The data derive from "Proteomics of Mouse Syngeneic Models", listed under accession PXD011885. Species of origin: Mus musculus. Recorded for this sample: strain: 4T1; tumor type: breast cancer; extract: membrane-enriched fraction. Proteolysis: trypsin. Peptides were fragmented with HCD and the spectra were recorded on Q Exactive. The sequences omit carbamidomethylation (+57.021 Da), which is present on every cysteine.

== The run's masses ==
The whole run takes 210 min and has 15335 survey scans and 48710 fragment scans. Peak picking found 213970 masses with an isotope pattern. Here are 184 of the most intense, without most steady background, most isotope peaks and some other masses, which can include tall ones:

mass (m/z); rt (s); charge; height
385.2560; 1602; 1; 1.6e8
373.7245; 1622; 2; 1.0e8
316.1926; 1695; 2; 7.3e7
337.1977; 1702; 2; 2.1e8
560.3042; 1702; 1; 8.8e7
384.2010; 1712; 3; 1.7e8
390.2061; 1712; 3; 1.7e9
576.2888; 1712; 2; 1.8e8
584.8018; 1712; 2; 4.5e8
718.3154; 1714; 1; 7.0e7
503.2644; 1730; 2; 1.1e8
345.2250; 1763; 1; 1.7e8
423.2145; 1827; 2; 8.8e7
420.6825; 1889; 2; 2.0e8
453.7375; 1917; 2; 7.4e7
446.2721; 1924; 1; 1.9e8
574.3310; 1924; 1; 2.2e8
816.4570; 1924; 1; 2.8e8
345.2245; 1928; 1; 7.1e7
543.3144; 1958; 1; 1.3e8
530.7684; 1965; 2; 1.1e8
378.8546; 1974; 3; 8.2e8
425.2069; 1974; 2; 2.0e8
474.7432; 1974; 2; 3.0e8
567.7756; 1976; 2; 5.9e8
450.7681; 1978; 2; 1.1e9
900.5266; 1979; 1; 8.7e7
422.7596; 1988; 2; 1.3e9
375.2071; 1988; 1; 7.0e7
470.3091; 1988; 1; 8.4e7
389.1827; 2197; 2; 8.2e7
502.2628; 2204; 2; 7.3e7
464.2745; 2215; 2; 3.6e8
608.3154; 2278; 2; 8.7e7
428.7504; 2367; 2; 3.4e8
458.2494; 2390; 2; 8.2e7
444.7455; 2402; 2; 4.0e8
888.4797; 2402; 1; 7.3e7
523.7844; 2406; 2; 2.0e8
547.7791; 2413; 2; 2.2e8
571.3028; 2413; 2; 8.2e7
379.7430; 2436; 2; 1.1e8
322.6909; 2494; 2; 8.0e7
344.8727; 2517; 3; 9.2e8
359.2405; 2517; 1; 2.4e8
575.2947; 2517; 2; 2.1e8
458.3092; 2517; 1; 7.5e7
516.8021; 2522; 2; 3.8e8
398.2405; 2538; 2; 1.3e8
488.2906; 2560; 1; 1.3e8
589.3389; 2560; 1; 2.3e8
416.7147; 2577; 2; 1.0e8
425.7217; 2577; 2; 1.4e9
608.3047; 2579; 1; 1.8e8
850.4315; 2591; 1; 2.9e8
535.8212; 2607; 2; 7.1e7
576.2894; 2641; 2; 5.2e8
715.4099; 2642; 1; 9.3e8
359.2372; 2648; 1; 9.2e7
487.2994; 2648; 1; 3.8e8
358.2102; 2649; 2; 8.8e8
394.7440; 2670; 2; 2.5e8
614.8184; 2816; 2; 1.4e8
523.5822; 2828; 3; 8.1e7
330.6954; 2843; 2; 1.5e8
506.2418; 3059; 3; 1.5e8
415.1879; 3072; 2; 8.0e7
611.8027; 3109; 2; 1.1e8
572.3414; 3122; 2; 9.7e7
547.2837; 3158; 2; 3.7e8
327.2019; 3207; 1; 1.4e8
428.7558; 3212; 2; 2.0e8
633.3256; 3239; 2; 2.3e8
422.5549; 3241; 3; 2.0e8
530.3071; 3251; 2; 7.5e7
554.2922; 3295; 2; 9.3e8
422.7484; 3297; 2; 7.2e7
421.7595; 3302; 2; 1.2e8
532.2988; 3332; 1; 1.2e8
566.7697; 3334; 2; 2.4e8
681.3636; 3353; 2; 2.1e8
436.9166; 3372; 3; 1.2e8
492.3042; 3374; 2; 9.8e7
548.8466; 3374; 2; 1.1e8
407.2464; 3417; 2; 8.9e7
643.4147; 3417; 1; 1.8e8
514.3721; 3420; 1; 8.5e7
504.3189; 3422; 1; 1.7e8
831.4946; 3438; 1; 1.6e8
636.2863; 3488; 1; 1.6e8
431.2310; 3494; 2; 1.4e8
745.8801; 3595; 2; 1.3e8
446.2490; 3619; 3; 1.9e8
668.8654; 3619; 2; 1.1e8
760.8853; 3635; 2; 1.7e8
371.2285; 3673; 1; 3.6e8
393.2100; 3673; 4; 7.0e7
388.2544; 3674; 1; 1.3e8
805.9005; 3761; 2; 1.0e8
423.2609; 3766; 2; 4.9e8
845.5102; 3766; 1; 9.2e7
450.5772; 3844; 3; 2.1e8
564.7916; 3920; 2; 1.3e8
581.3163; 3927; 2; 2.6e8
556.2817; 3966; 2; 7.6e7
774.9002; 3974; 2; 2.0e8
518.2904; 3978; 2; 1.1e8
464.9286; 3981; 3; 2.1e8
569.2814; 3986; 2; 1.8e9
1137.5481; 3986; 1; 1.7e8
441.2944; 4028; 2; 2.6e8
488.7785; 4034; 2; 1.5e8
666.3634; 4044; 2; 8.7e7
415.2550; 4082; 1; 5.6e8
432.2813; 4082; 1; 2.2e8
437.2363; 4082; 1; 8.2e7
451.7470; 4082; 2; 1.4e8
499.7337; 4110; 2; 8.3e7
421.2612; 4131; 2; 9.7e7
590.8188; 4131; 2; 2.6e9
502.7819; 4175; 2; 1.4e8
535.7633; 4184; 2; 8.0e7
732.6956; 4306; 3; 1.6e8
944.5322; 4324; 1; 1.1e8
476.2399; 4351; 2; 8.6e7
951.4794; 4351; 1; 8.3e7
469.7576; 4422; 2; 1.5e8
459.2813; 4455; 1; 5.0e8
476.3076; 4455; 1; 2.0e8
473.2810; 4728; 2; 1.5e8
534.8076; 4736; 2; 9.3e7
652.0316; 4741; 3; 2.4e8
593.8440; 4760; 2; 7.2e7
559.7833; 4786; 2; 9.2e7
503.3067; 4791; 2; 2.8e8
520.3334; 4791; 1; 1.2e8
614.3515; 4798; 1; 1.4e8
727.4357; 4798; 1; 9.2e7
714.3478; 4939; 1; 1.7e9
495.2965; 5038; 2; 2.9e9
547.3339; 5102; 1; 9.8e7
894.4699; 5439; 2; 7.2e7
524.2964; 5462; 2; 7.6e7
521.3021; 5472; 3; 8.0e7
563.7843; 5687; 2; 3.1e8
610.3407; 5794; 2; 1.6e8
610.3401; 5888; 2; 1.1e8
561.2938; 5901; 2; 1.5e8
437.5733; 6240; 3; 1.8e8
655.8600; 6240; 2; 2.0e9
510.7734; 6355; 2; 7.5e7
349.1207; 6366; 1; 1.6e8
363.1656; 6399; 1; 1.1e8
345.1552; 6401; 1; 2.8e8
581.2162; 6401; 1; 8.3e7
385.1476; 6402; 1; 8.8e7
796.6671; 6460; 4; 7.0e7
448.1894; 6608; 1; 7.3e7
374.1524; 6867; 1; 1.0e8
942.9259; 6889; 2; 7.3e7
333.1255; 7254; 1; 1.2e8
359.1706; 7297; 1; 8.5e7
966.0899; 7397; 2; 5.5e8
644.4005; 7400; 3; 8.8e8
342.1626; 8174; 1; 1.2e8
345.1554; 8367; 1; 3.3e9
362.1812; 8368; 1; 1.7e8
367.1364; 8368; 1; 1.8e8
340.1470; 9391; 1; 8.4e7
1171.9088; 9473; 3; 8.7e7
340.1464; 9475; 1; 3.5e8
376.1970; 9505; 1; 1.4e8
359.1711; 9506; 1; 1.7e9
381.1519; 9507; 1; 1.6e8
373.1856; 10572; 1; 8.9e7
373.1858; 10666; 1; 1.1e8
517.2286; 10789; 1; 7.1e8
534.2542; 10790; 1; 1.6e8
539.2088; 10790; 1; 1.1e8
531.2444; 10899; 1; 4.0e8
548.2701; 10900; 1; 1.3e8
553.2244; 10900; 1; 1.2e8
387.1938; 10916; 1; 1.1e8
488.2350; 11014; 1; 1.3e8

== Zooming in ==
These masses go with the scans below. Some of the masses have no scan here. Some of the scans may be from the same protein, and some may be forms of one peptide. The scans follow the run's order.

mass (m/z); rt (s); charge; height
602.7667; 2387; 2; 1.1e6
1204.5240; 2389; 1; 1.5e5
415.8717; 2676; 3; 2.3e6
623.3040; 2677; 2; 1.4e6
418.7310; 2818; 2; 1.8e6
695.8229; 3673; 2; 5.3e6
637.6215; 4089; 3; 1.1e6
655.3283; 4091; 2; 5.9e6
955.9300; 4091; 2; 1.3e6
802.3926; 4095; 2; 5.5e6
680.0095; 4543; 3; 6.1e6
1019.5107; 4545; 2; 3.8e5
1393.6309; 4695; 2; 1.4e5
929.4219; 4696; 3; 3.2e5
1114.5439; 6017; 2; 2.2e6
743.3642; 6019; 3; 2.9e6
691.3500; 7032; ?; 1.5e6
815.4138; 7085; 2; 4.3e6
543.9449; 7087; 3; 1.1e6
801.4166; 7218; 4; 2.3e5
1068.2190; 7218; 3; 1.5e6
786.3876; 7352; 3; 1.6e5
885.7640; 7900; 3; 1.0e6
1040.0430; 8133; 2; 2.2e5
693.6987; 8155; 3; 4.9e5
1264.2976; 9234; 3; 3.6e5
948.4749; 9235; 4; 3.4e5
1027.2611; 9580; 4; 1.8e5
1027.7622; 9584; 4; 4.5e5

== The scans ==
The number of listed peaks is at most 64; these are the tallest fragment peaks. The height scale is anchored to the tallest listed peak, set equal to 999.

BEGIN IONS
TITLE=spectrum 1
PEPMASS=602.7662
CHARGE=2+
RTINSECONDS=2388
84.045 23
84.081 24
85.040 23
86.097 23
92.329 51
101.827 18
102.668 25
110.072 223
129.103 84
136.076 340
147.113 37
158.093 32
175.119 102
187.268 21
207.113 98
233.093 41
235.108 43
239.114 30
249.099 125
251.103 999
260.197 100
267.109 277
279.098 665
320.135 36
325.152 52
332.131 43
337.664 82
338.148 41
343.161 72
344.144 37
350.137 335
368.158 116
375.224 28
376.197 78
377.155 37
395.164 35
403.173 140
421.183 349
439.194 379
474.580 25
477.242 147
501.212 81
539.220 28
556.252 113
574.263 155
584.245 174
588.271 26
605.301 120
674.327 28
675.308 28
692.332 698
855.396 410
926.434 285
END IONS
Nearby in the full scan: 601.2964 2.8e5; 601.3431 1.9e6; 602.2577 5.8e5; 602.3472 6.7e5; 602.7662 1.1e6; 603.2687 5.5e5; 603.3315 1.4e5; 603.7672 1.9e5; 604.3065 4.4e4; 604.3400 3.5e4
Peptide: DYAYSQTSGGR
Estimated confidence: high, 99%
Not ruled out: nothing close
Fragment matches: 251.10 (a2); 692.33 (y7); 279.10 (b2); 855.40 (y8); 136.08 (Imm-Y); 350.14 (b3); 926.43 (y9); 477.24 (y5); 605.30 (y6); 175.12 (y1); 207.11 (internal YA-CO); 337.66 (y7-H2O²⁺); 376.20 (y4); 235.11 (internal YA); 158.09 (y1-NH3); 675.31 (y7-NH3); 674.33 (y7-H2O); 588.27 (y6-NH3); 84.05 (Imm-Q-NH3)

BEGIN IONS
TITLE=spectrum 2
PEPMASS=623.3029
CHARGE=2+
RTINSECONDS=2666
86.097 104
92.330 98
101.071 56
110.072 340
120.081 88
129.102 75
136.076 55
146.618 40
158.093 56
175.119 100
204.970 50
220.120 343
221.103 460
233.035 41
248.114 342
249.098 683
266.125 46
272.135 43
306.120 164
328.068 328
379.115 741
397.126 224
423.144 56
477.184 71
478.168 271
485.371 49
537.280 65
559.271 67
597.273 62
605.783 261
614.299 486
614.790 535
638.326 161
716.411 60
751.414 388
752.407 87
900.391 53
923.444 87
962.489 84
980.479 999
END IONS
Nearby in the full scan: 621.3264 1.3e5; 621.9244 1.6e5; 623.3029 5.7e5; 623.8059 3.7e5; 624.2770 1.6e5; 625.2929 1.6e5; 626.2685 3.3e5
Peptide: QHGGDLTNTFR
Estimated confidence: high, 99%
Not ruled out: nothing close
Fragment matches: 980.48 (y9); 249.10 (b2-NH3); 614.79 (p-NH3²⁺); 614.30 (p-H2O²⁺); 751.41 (y6); 248.11 (b2-H2O); 110.07 (Imm-H); 478.17 (b5-NH3); 306.12 (b3-NH3); 638.33 (y5); 86.10 (Imm-L/I); 175.12 (y1); 120.08 (Imm-F); 477.18 (b5-H2O); 559.27 (y10²⁺); 537.28 (y4); 101.07 (a1); 158.09 (y1-NH3); 266.13 (b2)

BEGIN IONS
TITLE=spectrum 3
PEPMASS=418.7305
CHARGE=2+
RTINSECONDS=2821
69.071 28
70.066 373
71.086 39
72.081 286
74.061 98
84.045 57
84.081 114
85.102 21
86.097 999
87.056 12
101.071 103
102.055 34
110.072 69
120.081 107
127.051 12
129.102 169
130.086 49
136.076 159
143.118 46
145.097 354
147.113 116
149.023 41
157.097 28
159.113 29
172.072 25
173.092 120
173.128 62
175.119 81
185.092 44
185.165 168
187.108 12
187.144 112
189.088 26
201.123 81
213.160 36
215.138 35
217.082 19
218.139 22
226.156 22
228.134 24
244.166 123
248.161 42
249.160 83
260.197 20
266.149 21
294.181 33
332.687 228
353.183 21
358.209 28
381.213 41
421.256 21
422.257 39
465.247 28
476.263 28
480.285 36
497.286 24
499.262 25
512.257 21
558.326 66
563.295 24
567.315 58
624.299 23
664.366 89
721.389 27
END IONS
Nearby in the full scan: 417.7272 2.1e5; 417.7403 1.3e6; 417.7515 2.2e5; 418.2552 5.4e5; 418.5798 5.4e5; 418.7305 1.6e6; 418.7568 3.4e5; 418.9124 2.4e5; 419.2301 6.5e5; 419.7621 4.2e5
Peptide: TAPSVSFK
Estimated confidence: high, 99%
Not ruled out: nothing close
Fragment matches: 70.07 (Imm-P); 145.10 (a2); 72.08 (Imm-V); 332.69 (y6²⁺); 129.10 (y1-H2O); 173.09 (b2); 147.11 (y1); 84.08 (Imm-K-NH3); 120.08 (Imm-F); 74.06 (a1); 664.37 (y6); 567.32 (y5); 130.09 (y1-NH3); 381.21 (y3); 480.29 (y4); 294.18 (y2)

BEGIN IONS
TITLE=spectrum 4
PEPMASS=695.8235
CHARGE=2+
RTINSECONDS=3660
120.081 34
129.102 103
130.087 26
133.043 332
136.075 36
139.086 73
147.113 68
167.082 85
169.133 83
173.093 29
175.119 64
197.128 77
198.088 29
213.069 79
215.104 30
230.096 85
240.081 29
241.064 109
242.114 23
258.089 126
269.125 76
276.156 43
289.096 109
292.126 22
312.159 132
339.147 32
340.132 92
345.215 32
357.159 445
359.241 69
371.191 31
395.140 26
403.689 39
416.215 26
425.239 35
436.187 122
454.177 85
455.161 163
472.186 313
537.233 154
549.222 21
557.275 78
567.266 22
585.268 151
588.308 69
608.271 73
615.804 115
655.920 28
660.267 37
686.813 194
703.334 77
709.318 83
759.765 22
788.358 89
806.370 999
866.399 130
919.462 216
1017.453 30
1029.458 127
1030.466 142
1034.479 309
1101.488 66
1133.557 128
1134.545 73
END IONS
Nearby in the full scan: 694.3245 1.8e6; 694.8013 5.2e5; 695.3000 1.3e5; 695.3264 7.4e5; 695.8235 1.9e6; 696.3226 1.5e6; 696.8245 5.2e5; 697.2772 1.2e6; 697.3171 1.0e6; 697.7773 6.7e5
Peptide: CPVDLPTATCEK
Estimated confidence: high, 99%
Not ruled out: nothing close
Fragment matches: 806.37 (y7); 357.16 (b3); 133.04 (a1); 472.19 (b4); 1034.48 (y9); 919.46 (y8); 686.81 (p-H2O²⁺); 537.23 (y4); 585.27 (b5); 1133.56 (y10); 258.09 (b2); 436.19 (y3); 615.80 (y11²⁺); 129.10 (y1-H2O); 788.36 (y7-H2O); 454.18 (b4-H2O); 230.10 (a2); 709.32 (y6); 169.13 (internal PV-CO); 557.28 (a5); 197.13 (internal PV); 608.27 (y5); 147.11 (y1); 276.16 (y2); 403.69 (y7²⁺); 660.27 (internal PTATCE); 425.24 (internal PVDL); 339.15 (b3-H2O); 371.19 (internal PTAT); 215.10 (internal VD); 1017.45 (y9-NH3); 240.08 (b2-H2O); 173.09 (internal TA); 130.09 (y1-NH3); 567.27 (b5-H2O)

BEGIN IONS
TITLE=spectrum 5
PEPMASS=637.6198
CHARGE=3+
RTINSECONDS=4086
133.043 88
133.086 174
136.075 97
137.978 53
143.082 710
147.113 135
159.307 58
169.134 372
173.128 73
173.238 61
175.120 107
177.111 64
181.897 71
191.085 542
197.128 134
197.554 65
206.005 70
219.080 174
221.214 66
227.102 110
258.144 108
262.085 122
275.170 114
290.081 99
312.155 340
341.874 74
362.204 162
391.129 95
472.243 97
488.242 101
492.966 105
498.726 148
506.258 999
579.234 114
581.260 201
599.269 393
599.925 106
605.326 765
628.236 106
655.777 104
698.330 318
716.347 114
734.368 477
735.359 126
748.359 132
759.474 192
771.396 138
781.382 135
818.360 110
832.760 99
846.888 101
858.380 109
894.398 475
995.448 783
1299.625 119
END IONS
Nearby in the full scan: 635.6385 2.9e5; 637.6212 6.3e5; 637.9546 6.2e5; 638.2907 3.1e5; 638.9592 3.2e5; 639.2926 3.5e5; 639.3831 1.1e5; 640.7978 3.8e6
Peptide: SMPVDGTEVTCEVGSSQK
Estimated confidence: high, 99%
Not ruled out: nothing close
Fragment matches: 506.26 (y5); 995.45 (y9); 605.33 (y6); 191.09 (a2); 734.37 (y7); 894.40 (y8); 599.27 (internal PVDGTE); 169.13 (internal PV-CO); 312.16 (internal PVD); 219.08 (b2); 362.20 (y3); 147.11 (y1); 197.13 (internal PV); 262.09 (internal TC); 275.17 (y2); 258.14 (y2-NH3); 846.89 (y16²⁺); 488.24 (y5-H2O); 290.08 (internal CE); 391.13 (internal TCE); 133.04 (Imm-C(cam))

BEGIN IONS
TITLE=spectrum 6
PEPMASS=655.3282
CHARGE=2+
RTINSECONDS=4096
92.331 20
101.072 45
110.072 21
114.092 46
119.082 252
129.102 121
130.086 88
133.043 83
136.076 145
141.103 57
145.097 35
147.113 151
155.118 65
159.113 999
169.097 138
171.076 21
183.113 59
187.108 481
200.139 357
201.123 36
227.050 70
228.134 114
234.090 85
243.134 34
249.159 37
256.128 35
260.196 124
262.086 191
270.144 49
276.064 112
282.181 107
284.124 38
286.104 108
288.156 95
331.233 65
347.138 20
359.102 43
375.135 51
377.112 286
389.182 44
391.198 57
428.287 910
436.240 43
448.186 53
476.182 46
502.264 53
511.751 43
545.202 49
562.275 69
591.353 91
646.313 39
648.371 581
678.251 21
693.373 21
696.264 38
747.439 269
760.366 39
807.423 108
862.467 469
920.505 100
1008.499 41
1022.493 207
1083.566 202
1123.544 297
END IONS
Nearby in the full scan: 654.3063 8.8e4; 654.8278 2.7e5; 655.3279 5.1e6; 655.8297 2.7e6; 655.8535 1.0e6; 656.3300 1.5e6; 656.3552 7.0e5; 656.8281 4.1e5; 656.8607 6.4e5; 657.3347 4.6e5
Peptide: SVTCDVGYPALK
Estimated confidence: high, 99%
Not ruled out: nothing close
Fragment matches: 159.11 (a2); 428.29 (y4); 648.37 (y6); 187.11 (b2); 862.47 (y8); 1123.54 (y10); 377.11 (internal TCD); 747.44 (y7); 1022.49 (y9); 262.09 (internal TC); 147.11 (y1); 136.08 (Imm-Y); 169.10 (b2-H2O); 260.20 (y2); 129.10 (y1-H2O); 276.06 (internal CD); 282.18 (internal PAL); 288.16 (b3); 591.35 (y5); 130.09 (y1-NH3); 234.09 (internal TC-CO); 133.04 (Imm-C(cam)); 562.28 (y10²⁺); 331.23 (y3); 183.11 (internal VT-H2O); 448.19 (b4); 375.14 (internal CDV); 270.14 (b3-H2O); 545.20 (b5-H2O); 476.18 (internal VTCD); 389.18 (internal GYPA); 359.10 (internal TCD-H2O); 511.75 (y9²⁺); 201.12 (internal VT)

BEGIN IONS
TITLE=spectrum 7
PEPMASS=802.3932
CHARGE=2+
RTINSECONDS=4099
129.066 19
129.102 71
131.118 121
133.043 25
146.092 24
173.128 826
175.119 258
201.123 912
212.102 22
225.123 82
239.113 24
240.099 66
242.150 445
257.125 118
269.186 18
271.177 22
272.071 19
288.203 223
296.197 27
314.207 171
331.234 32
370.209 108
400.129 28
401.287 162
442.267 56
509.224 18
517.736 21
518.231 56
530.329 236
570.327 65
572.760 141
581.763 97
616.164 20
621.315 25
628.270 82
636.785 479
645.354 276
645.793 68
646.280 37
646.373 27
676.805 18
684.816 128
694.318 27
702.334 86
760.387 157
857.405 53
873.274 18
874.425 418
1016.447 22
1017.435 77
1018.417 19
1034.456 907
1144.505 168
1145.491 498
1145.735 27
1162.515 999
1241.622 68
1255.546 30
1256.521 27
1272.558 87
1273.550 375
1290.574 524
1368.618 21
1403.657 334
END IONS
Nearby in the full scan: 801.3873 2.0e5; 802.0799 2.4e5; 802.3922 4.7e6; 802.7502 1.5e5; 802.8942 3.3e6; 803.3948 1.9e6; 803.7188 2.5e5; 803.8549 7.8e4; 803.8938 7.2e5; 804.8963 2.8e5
Peptide: TVIQQCNDDEILR
Estimated confidence: high, 99%
Not ruled out: nothing close
Fragment matches: 1162.52 (y9); 201.12 (b2); 1034.46 (y8); 173.13 (a2); 1290.57 (y10); 1145.49 (y9-NH3); 636.79 (y10-H2O²⁺); 242.15 (internal IQ); 874.43 (y7); 1273.55 (y10-NH3); 1403.66 (y11); 645.35 (y5); 175.12 (y1); 530.33 (y4); 288.20 (y2); 314.21 (b3); 1144.51 (y9-H2O); 401.29 (y3); 760.39 (y6); 572.76 (y9-H2O²⁺); 257.13 (internal QQ); 370.21 (internal IQQ); 581.76 (y9²⁺); 1272.56 (y10-H2O); 702.33 (y11²⁺); 1017.44 (y8-NH3); 645.79 (y10²⁺); 570.33 (b5); 442.27 (b4); 857.41 (y7-NH3); 296.20 (b3-H2O); 133.04 (Imm-C(cam)); 1016.45 (y8-H2O); 271.18 (y2-NH3); 517.74 (y8²⁺); 509.22 (y8-NH3²⁺)

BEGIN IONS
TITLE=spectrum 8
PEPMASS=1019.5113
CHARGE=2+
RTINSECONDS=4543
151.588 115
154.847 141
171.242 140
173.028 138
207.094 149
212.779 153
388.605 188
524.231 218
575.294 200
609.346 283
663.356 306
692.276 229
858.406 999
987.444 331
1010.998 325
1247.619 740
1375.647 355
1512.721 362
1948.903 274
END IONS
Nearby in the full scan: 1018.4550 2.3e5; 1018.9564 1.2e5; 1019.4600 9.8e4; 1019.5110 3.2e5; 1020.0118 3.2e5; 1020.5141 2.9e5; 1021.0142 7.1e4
Peptide: GILNQHQFLEGPEGTGNAR
Estimated confidence: fairly high, 90%
Not ruled out: nothing close
Fragment matches: 858.41 (y9); 1247.62 (y12); 1512.72 (y14); 1375.65 (y13); 987.44 (y10); 1011.00 (p-NH3²⁺); 663.36 (b6); 575.29 (y6)

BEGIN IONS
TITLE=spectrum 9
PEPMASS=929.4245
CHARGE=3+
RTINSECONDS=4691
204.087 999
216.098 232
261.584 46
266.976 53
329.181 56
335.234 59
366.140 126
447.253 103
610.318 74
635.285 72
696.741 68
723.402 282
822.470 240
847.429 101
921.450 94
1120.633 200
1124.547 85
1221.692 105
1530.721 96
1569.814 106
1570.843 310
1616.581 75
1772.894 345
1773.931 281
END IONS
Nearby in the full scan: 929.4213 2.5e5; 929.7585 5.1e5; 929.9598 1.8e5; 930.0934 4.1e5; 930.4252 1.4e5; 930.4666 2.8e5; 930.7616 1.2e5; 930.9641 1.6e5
Peptide: AN(HexNAc2Hex5)YTGQIVLYSVNK
Estimated confidence: fairly high, 90%
Not ruled out: nothing close
Fragment matches: 204.09 (oxonium HexNAc); 1772.89 (Y1); 723.40 (y6); 822.47 (y7); 1120.63 (y10); 366.14 (oxonium HexHexNAc); 1569.81 (Y0); 1221.69 (y11); 447.25 (y4); 847.43 (b8); 610.32 (y5)

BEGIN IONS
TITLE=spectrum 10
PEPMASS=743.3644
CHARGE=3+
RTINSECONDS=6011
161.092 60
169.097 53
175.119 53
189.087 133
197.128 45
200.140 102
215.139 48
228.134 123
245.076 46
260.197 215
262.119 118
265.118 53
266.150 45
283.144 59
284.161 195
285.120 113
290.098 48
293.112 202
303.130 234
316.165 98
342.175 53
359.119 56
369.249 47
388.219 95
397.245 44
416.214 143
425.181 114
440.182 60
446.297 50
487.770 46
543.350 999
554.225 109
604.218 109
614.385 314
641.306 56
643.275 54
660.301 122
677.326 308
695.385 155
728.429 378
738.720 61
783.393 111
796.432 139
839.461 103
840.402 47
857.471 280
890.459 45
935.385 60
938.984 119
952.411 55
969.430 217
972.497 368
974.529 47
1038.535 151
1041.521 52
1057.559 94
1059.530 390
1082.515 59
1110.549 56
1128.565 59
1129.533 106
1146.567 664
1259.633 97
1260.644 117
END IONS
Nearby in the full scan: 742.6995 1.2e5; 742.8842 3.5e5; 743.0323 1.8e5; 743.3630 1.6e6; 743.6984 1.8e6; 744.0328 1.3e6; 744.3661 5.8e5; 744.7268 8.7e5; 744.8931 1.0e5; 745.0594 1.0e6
Peptide: STNINFYEISSDENAPSVIK
Estimated confidence: high, 99%
Not ruled out: nothing close
Fragment matches: 543.35 (y5); 1146.57 (y11); 1059.53 (y10); 728.43 (y7); 972.50 (y9); 614.39 (y6); 677.33 (b6); 857.47 (y8); 303.13 (b3); 969.43 (b8); 260.20 (y2); 293.11 (internal YE); 284.16 (internal PSV); 416.21 (b4); 189.09 (b2); 228.13 (internal NI); 660.30 (b6-NH3); 262.12 (internal NF); 425.18 (internal NFY); 285.12 (b3-H2O); 554.23 (internal NFYE); 1129.53 (y11-NH3); 839.46 (y8-H2O); 200.14 (internal NI-CO); 388.22 (a4); 161.09 (a2); 440.18 (internal FYE); 1082.52 (b9); 359.12 (internal DEN); 952.41 (b8-NH3); 342.18 (internal NIN); 169.10 (internal AP); 265.12 (internal YE-CO); 1041.52 (y10-H2O); 446.30 (y4); 215.14 (y4-NH3²⁺); 290.10 (internal SSD); 245.08 (internal DE); 266.15 (internal PSV-H2O); 397.25 (internal PSVI)

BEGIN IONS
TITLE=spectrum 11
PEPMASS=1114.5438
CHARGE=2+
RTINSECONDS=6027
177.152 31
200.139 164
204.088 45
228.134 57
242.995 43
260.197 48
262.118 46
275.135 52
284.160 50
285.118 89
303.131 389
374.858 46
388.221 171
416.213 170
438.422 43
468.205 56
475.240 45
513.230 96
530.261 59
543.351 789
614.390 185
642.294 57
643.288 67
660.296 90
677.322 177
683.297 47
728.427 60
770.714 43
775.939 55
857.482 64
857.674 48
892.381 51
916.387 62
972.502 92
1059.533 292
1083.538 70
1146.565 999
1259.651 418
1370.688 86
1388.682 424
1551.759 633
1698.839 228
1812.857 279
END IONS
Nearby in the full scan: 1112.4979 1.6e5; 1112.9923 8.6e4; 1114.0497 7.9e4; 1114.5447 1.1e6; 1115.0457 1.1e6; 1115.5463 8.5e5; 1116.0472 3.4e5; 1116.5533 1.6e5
The same neutral mass as scan 10, in a different charge state and at about the same time. The peaks in common include that scan's y2, y5, y6, y7, y8, y9, y10 and y11.
Peptide: STNINFYEISSDENAPSVIK
Estimated confidence: high, 99%
Not ruled out: nothing close
Fragment matches: 1146.57 (y11); 543.35 (y5); 1551.76 (y14); 1388.68 (y13); 1259.65 (y12); 303.13 (b3); 1059.53 (y10); 1812.86 (y16); 1698.84 (y15); 614.39 (y6); 677.32 (b6); 388.22 (a4); 416.21 (b4); 200.14 (internal NI-CO); 513.23 (b5-NH3); 972.50 (y9); 660.30 (b6-NH3); 285.12 (b3-H2O); 1370.69 (y13-H2O); 857.48 (y8); 728.43 (y7); 530.26 (b5); 228.13 (internal NI); 275.14 (a3); 284.16 (internal PSV); 260.20 (y2); 262.12 (internal NF)

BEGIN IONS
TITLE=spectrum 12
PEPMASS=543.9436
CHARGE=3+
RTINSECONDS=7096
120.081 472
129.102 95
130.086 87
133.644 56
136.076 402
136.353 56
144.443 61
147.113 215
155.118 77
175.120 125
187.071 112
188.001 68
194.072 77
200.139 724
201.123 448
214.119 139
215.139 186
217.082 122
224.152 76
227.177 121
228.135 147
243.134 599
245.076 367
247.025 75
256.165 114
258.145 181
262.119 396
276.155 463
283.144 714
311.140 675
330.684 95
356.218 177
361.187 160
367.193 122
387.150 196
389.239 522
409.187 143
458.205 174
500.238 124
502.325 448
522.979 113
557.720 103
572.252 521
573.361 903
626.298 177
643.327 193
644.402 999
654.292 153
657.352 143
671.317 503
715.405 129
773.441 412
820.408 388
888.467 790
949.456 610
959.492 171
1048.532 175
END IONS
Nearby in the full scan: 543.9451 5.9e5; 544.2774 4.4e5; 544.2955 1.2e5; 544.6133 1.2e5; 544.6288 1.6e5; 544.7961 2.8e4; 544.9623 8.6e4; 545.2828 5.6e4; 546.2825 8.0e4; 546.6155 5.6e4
Peptide: YFFNVADEAALLEK
Estimated confidence: high, 99%
Not ruled out: nothing close
Fragment matches: 644.40 (y6); 573.36 (y5); 888.47 (y8); 283.14 (a2); 311.14 (b2); 243.13 (internal LE); 389.24 (y3); 572.25 (b4); 671.32 (b5); 120.08 (Imm-F); 276.16 (y2); 502.33 (y4); 773.44 (y7); 136.08 (Imm-Y); 262.12 (internal FN); 245.08 (internal DE); 147.11 (y1); 387.15 (internal ADEA); 643.33 (a5); 215.14 (internal LE-CO); 258.15 (y2-H2O); 356.22 (internal LLE); 458.21 (b3); 361.19 (internal FNV); 654.29 (b5-NH3); 409.19 (internal FFN); 214.12 (internal NV); 217.08 (internal DE-CO); 227.18 (internal LL); 256.17 (internal AAL); 187.07 (internal AD); 129.10 (y1-H2O); 130.09 (y1-NH3)

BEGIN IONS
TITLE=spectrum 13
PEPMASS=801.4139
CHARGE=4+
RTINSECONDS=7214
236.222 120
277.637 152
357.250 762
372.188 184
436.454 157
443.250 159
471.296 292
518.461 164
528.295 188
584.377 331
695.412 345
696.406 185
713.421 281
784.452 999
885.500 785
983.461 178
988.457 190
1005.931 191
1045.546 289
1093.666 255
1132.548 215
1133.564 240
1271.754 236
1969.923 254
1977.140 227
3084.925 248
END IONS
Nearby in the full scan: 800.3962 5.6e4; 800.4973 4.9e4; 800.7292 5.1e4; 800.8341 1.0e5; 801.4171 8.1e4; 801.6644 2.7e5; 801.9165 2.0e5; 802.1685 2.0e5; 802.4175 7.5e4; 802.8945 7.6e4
Peptide: EKNPLLYLTGIQTDQAGDISCTAEINPLK
Estimated confidence: fairly high, 90%
Not ruled out: nothing close
Fragment matches: 784.45 (y7); 885.50 (y8); 357.25 (y3); 695.41 (b6); 584.38 (y5); 471.30 (y4); 1045.55 (y9); 713.42 (y6); 1132.55 (y10); 528.30 (b9-NH3²⁺); 696.41 (y6-NH3); 372.19 (b3); 443.25 (y8²⁺)

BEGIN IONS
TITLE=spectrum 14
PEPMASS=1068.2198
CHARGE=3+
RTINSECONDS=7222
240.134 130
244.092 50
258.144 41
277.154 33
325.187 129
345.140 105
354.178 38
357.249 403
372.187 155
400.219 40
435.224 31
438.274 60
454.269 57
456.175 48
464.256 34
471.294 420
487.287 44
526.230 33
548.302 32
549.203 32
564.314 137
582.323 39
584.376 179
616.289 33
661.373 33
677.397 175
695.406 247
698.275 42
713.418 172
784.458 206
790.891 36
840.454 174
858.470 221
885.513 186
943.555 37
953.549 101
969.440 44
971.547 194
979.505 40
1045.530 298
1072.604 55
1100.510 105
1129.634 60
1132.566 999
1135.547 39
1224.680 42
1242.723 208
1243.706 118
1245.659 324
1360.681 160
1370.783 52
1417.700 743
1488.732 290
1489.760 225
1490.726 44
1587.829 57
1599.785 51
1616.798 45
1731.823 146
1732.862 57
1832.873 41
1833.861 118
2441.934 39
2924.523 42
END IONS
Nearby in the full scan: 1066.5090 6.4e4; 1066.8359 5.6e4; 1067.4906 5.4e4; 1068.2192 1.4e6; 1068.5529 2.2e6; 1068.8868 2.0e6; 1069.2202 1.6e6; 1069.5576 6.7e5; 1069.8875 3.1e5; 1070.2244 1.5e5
Same neutral mass as scan 13, in a different charge state and at about the same time. Shared peaks include scan 13's y3, y4, y5, y6, y7, y8, y9 and y10.
Peptide: EKNPLLYLTGIQTDQAGDISCTAEINPLK
Estimated confidence: high, 99%
Not ruled out: nothing close
Fragment matches: 1132.57 (y10); 1417.70 (y13); 471.29 (y4); 357.25 (y3); 1245.66 (y11); 1045.53 (y9); 1488.73 (y14); 695.41 (b6); 858.47 (b7); 1242.72 (b11); 784.46 (y7); 971.55 (b8); 885.51 (y8); 584.38 (y5); 677.40 (b6-H2O); 840.45 (b7-H2O); 713.42 (y6); 1360.68 (y12); 372.19 (b3); 1731.82 (y16); 564.31 (b5-H2O); 240.13 (b2-H2O); 325.19 (internal NPL); 345.14 (internal QTD); 953.55 (b8-H2O); 1129.63 (b10); 438.27 (internal NPLL); 454.27 (y4-NH3); 1072.60 (b9); 1370.78 (b12); 1599.79 (y15-NH3); 244.09 (internal DQ); 1616.80 (y15); 1224.68 (b11-H2O); 1832.87 (y17); 258.14 (b2); 400.22 (internal TGIQ); 979.51 (b18²⁺); 582.32 (b5); 354.18 (b3-H2O); 943.56 (a8); 277.15 (internal LY); 435.22 (internal YLTG)

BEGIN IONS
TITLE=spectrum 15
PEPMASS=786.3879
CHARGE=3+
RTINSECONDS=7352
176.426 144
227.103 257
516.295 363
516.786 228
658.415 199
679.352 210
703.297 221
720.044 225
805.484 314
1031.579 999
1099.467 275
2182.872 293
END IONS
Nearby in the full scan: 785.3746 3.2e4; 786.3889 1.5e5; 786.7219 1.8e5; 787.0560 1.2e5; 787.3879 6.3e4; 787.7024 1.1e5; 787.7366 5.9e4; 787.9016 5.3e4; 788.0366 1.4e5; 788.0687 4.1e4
Peptide: TTSSETNTFLEDPEFADIVLK
Estimated confidence: low, 60%
Not ruled out: nothing close
Fragment matches: 1031.58 (y9); 516.30 (y9²⁺); 805.48 (y7); 227.10 (internal PE); 703.30 (b7-H2O); 658.42 (y6)

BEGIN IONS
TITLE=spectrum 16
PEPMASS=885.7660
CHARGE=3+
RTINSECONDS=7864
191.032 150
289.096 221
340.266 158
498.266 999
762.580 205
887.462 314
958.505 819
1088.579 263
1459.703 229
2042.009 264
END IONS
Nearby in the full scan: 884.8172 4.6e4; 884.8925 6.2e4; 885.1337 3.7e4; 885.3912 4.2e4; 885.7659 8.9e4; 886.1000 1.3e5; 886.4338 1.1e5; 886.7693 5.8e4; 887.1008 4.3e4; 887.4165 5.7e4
Peptide: CQSMGLLPTHASDWLAFIEPPER
Estimated confidence: low, 60%
Not ruled out: nothing close
Fragment matches: 498.27 (y4); 958.51 (y8); 887.46 (y7); 289.10 (b2)

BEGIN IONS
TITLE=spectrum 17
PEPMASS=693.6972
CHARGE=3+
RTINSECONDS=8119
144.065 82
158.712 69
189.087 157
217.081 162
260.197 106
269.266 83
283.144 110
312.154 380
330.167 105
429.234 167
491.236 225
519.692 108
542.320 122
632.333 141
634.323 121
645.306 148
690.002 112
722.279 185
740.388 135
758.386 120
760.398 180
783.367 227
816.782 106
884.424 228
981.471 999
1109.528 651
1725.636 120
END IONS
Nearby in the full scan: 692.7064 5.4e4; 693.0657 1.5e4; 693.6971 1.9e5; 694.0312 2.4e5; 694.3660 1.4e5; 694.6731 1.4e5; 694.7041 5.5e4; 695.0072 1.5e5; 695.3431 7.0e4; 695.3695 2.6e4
Peptide: DTITDVLLVGAPTYMNDLK
Estimated confidence: high, 99%
Not ruled out: nothing close
Fragment matches: 981.47 (y8); 1109.53 (y10); 312.15 (b3-H2O); 884.42 (y7); 783.37 (y6); 491.24 (y8²⁺); 722.28 (internal PTYMND); 429.23 (internal ITDV); 217.08 (b2); 189.09 (a2); 645.31 (b6); 740.39 (b7-H2O); 758.39 (b7); 260.20 (y2); 330.17 (b3)

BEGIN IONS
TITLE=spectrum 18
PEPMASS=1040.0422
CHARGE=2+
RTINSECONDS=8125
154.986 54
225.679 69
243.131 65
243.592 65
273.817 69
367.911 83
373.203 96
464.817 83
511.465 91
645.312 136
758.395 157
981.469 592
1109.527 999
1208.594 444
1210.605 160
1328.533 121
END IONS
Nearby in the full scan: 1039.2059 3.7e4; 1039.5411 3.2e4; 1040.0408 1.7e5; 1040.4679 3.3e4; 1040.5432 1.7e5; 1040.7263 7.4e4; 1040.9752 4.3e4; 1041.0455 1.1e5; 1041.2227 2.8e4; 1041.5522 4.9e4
Same neutral mass as scan 17, in a different charge state and at about the same time. Shared peaks include scan 17's b6, b7, y8 and y10.
Peptide: DTITDVLLVGAPTYMNDLK
Estimated confidence: fairly high, 90%
Not ruled out: nothing close
Fragment matches: 1109.53 (y10); 981.47 (y8); 1208.59 (y11); 758.40 (b7); 645.31 (b6)

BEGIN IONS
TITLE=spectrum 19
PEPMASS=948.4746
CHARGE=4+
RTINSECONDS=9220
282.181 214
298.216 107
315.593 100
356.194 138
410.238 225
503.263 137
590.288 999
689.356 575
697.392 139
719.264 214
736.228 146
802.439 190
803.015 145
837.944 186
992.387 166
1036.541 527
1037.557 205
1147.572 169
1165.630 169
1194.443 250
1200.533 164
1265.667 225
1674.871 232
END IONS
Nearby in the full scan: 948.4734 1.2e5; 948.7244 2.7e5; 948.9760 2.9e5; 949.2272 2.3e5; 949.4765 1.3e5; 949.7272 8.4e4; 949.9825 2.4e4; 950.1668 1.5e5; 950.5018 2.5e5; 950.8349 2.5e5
Peptide: ECGSDGICISDLILDVQQLPAIQTQSFIVSNQNK
Estimated confidence: fairly high, 90%
Not ruled out: nothing close
Fragment matches: 590.29 (y5); 689.36 (y6); 1036.54 (y9); 1194.44 (b11); 1674.87 (y15); 410.24 (internal QLPA); 282.18 (internal LPA); 719.26 (b7); 802.44 (y7); 837.94 (y15²⁺); 1147.57 (y10-NH3); 992.39 (b9); 356.19 (internal VQQ); 503.26 (y4)

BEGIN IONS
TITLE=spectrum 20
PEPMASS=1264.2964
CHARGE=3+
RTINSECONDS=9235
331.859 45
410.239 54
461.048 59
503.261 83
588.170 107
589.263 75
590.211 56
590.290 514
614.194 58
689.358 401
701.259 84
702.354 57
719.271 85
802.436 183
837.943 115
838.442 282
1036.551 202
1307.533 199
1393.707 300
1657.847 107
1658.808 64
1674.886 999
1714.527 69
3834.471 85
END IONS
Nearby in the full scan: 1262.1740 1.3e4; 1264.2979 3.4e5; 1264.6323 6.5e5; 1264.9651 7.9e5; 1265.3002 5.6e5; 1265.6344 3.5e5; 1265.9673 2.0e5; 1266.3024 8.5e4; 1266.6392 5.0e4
Same neutral mass as scan 19, in a different charge state and at about the same time. Shared peaks include that scan's b7, y4, y5, y6, y7, y9, y15 and y15²⁺.
Peptide: ECGSDGICISDLILDVQQLPAIQTQSFIVSNQNK
Estimated confidence: fairly high, 90%
Not ruled out: nothing close
Fragment matches: 1674.89 (y15); 590.29 (y5); 689.36 (y6); 1393.71 (y12); 1036.55 (y9); 1307.53 (b12); 802.44 (y7); 837.94 (y15²⁺); 1657.85 (y15-NH3); 588.17 (b6-H2O); 719.27 (b7); 701.26 (b7-H2O); 503.26 (y4); 410.24 (internal QLPA)

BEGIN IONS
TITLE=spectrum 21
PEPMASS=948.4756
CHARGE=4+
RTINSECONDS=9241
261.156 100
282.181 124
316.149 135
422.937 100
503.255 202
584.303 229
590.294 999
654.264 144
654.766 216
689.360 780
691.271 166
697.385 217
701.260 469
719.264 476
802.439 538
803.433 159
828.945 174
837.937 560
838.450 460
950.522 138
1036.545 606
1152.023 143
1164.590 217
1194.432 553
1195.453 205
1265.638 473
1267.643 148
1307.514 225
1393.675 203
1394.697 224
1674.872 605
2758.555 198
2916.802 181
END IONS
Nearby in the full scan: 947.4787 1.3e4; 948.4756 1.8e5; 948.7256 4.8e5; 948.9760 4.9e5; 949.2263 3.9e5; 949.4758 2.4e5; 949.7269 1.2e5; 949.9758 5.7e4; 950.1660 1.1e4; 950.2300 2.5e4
The same precursor as scan 19 and at about the same time. Shared peaks include that scan's b11, y4, y5, y6, y7, y9, y15 and y15²⁺.
Peptide: ECGSDGICISDLILDVQQLPAIQTQSFIVSNQNK
Estimated confidence: fairly high, 90%
Not ruled out: nothing close
Fragment matches: 590.29 (y5); 689.36 (y6); 1036.55 (y9); 1674.87 (y15); 837.94 (y15²⁺); 1194.43 (b11); 802.44 (y7); 719.26 (b7); 1265.64 (y11); 701.26 (b7-H2O); 1307.51 (b12); 1164.59 (y10); 503.26 (y4); 828.95 (y15-H2O²⁺); 691.27 (a7); 316.15 (internal ISD); 282.18 (internal LPA); 261.16 (y2)

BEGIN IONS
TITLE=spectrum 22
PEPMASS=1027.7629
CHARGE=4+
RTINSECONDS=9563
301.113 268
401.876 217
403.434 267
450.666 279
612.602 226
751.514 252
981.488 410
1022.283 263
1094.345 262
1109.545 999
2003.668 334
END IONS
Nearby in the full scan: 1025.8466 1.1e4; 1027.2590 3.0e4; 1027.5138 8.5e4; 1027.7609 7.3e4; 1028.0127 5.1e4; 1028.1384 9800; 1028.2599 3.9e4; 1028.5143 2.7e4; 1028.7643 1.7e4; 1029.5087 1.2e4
Peptide: GDQIGSYFGSVLCSVDVDKDTITDVLLVGAPTYMNDLK isolated at M+2
Estimated confidence: low, 60%
Not ruled out: nothing close
Fragment matches: 1109.55 (y10); 981.49 (y8); 301.11 (b3)

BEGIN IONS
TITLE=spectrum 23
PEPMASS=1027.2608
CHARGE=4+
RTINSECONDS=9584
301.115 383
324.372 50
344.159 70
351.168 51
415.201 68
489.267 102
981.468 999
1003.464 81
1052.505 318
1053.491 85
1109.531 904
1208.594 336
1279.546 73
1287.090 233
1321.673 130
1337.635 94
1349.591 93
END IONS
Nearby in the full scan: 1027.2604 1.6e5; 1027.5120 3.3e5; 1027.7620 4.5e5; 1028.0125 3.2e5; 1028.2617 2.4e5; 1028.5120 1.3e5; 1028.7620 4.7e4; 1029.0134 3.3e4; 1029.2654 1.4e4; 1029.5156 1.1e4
Against scan 18, the neutral mass is about 2026.94 Da heavier. Recurring here: that scan's y8, y10 and y11.
Peptide: GDQIGSYFGSVLCSVDVDKDTITDVLLVGAPTYMNDLK
Estimated confidence: low, 60%
Not ruled out: nothing close
Fragment matches: 981.47 (y8); 1109.53 (y10); 301.12 (b3); 1208.59 (y11); 1052.51 (y9); 1287.09 (b24²⁺); 1321.67 (y12); 489.27 (y4)

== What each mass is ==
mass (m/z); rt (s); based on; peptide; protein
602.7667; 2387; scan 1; DYAYSQTSGGR; Itga2
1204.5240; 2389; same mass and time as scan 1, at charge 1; DYAYSQTSGGR; Itga2
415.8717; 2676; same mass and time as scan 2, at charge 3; QHGGDLTNTFR; Itga2
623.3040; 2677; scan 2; QHGGDLTNTFR; Itga2
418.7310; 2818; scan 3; TAPSVSFK; Itga2
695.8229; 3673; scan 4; CPVDLPTATCEK; Itga2
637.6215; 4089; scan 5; SMPVDGTEVTCEVGSSQK; Itga2
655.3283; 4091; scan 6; SVTCDVGYPALK; Itga2
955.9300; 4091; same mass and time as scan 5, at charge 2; SMPVDGTEVTCEVGSSQK; Itga2
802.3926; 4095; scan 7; TVIQQCNDDEILR; Itga2
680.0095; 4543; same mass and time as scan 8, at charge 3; GILNQHQFLEGPEGTGNAR; Itga2
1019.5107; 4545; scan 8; GILNQHQFLEGPEGTGNAR; Itga2
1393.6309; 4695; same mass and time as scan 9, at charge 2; AN(HexNAc2Hex5)YTGQIVLYSVNK; Itga2
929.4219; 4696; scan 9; AN(HexNAc2Hex5)YTGQIVLYSVNK; Itga2
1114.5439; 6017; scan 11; STNINFYEISSDENAPSVIK; Itga2
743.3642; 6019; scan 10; STNINFYEISSDENAPSVIK; Itga2
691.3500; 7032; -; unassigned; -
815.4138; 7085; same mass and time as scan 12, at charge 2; YFFNVADEAALLEK; Itga2
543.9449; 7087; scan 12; YFFNVADEAALLEK; Itga2
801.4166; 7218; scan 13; EKNPLLYLTGIQTDQAGDISCTAEINPLK; Itga2
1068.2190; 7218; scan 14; EKNPLLYLTGIQTDQAGDISCTAEINPLK; Itga2
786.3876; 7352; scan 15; TTSSETNTFLEDPEFADIVLK (uncertain); Pi4k2b, if the peptide is right
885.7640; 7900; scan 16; CQSMGLLPTHASDWLAFIEPPER (uncertain); Emc4, if the peptide is right
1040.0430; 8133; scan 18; DTITDVLLVGAPTYMNDLK; Itga2
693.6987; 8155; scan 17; DTITDVLLVGAPTYMNDLK; Itga2
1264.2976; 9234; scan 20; ECGSDGICISDLILDVQQLPAIQTQSFIVSNQNK; Itga2
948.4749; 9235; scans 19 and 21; ECGSDGICISDLILDVQQLPAIQTQSFIVSNQNK; Itga2
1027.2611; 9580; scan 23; GDQIGSYFGSVLCSVDVDKDTITDVLLVGAPTYMNDLK (uncertain); Itga2, if the peptide is right
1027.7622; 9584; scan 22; GDQIGSYFGSVLCSVDVDKDTITDVLLVGAPTYMNDLK isolated at M+2 (uncertain); Itga2, if the peptide is right

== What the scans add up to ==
- Scans 1, 2, 3, 4, 5, 6, 7, 8, 9, 10, 11, 12, 13, 14, 17, 18, 19, 20 and 21: 14 peptides of Integrin alpha-2 (Itga2, Q62469). These scans cover residues 80-91, 241-251, 258-268, 291-303, 337-350, 456-469, 500-518, 532-550, 785-818, 852-881, 940-959, 996-1024 and 1028-1035 of its 1178 residues. Scans 22 and 23 may belong here too.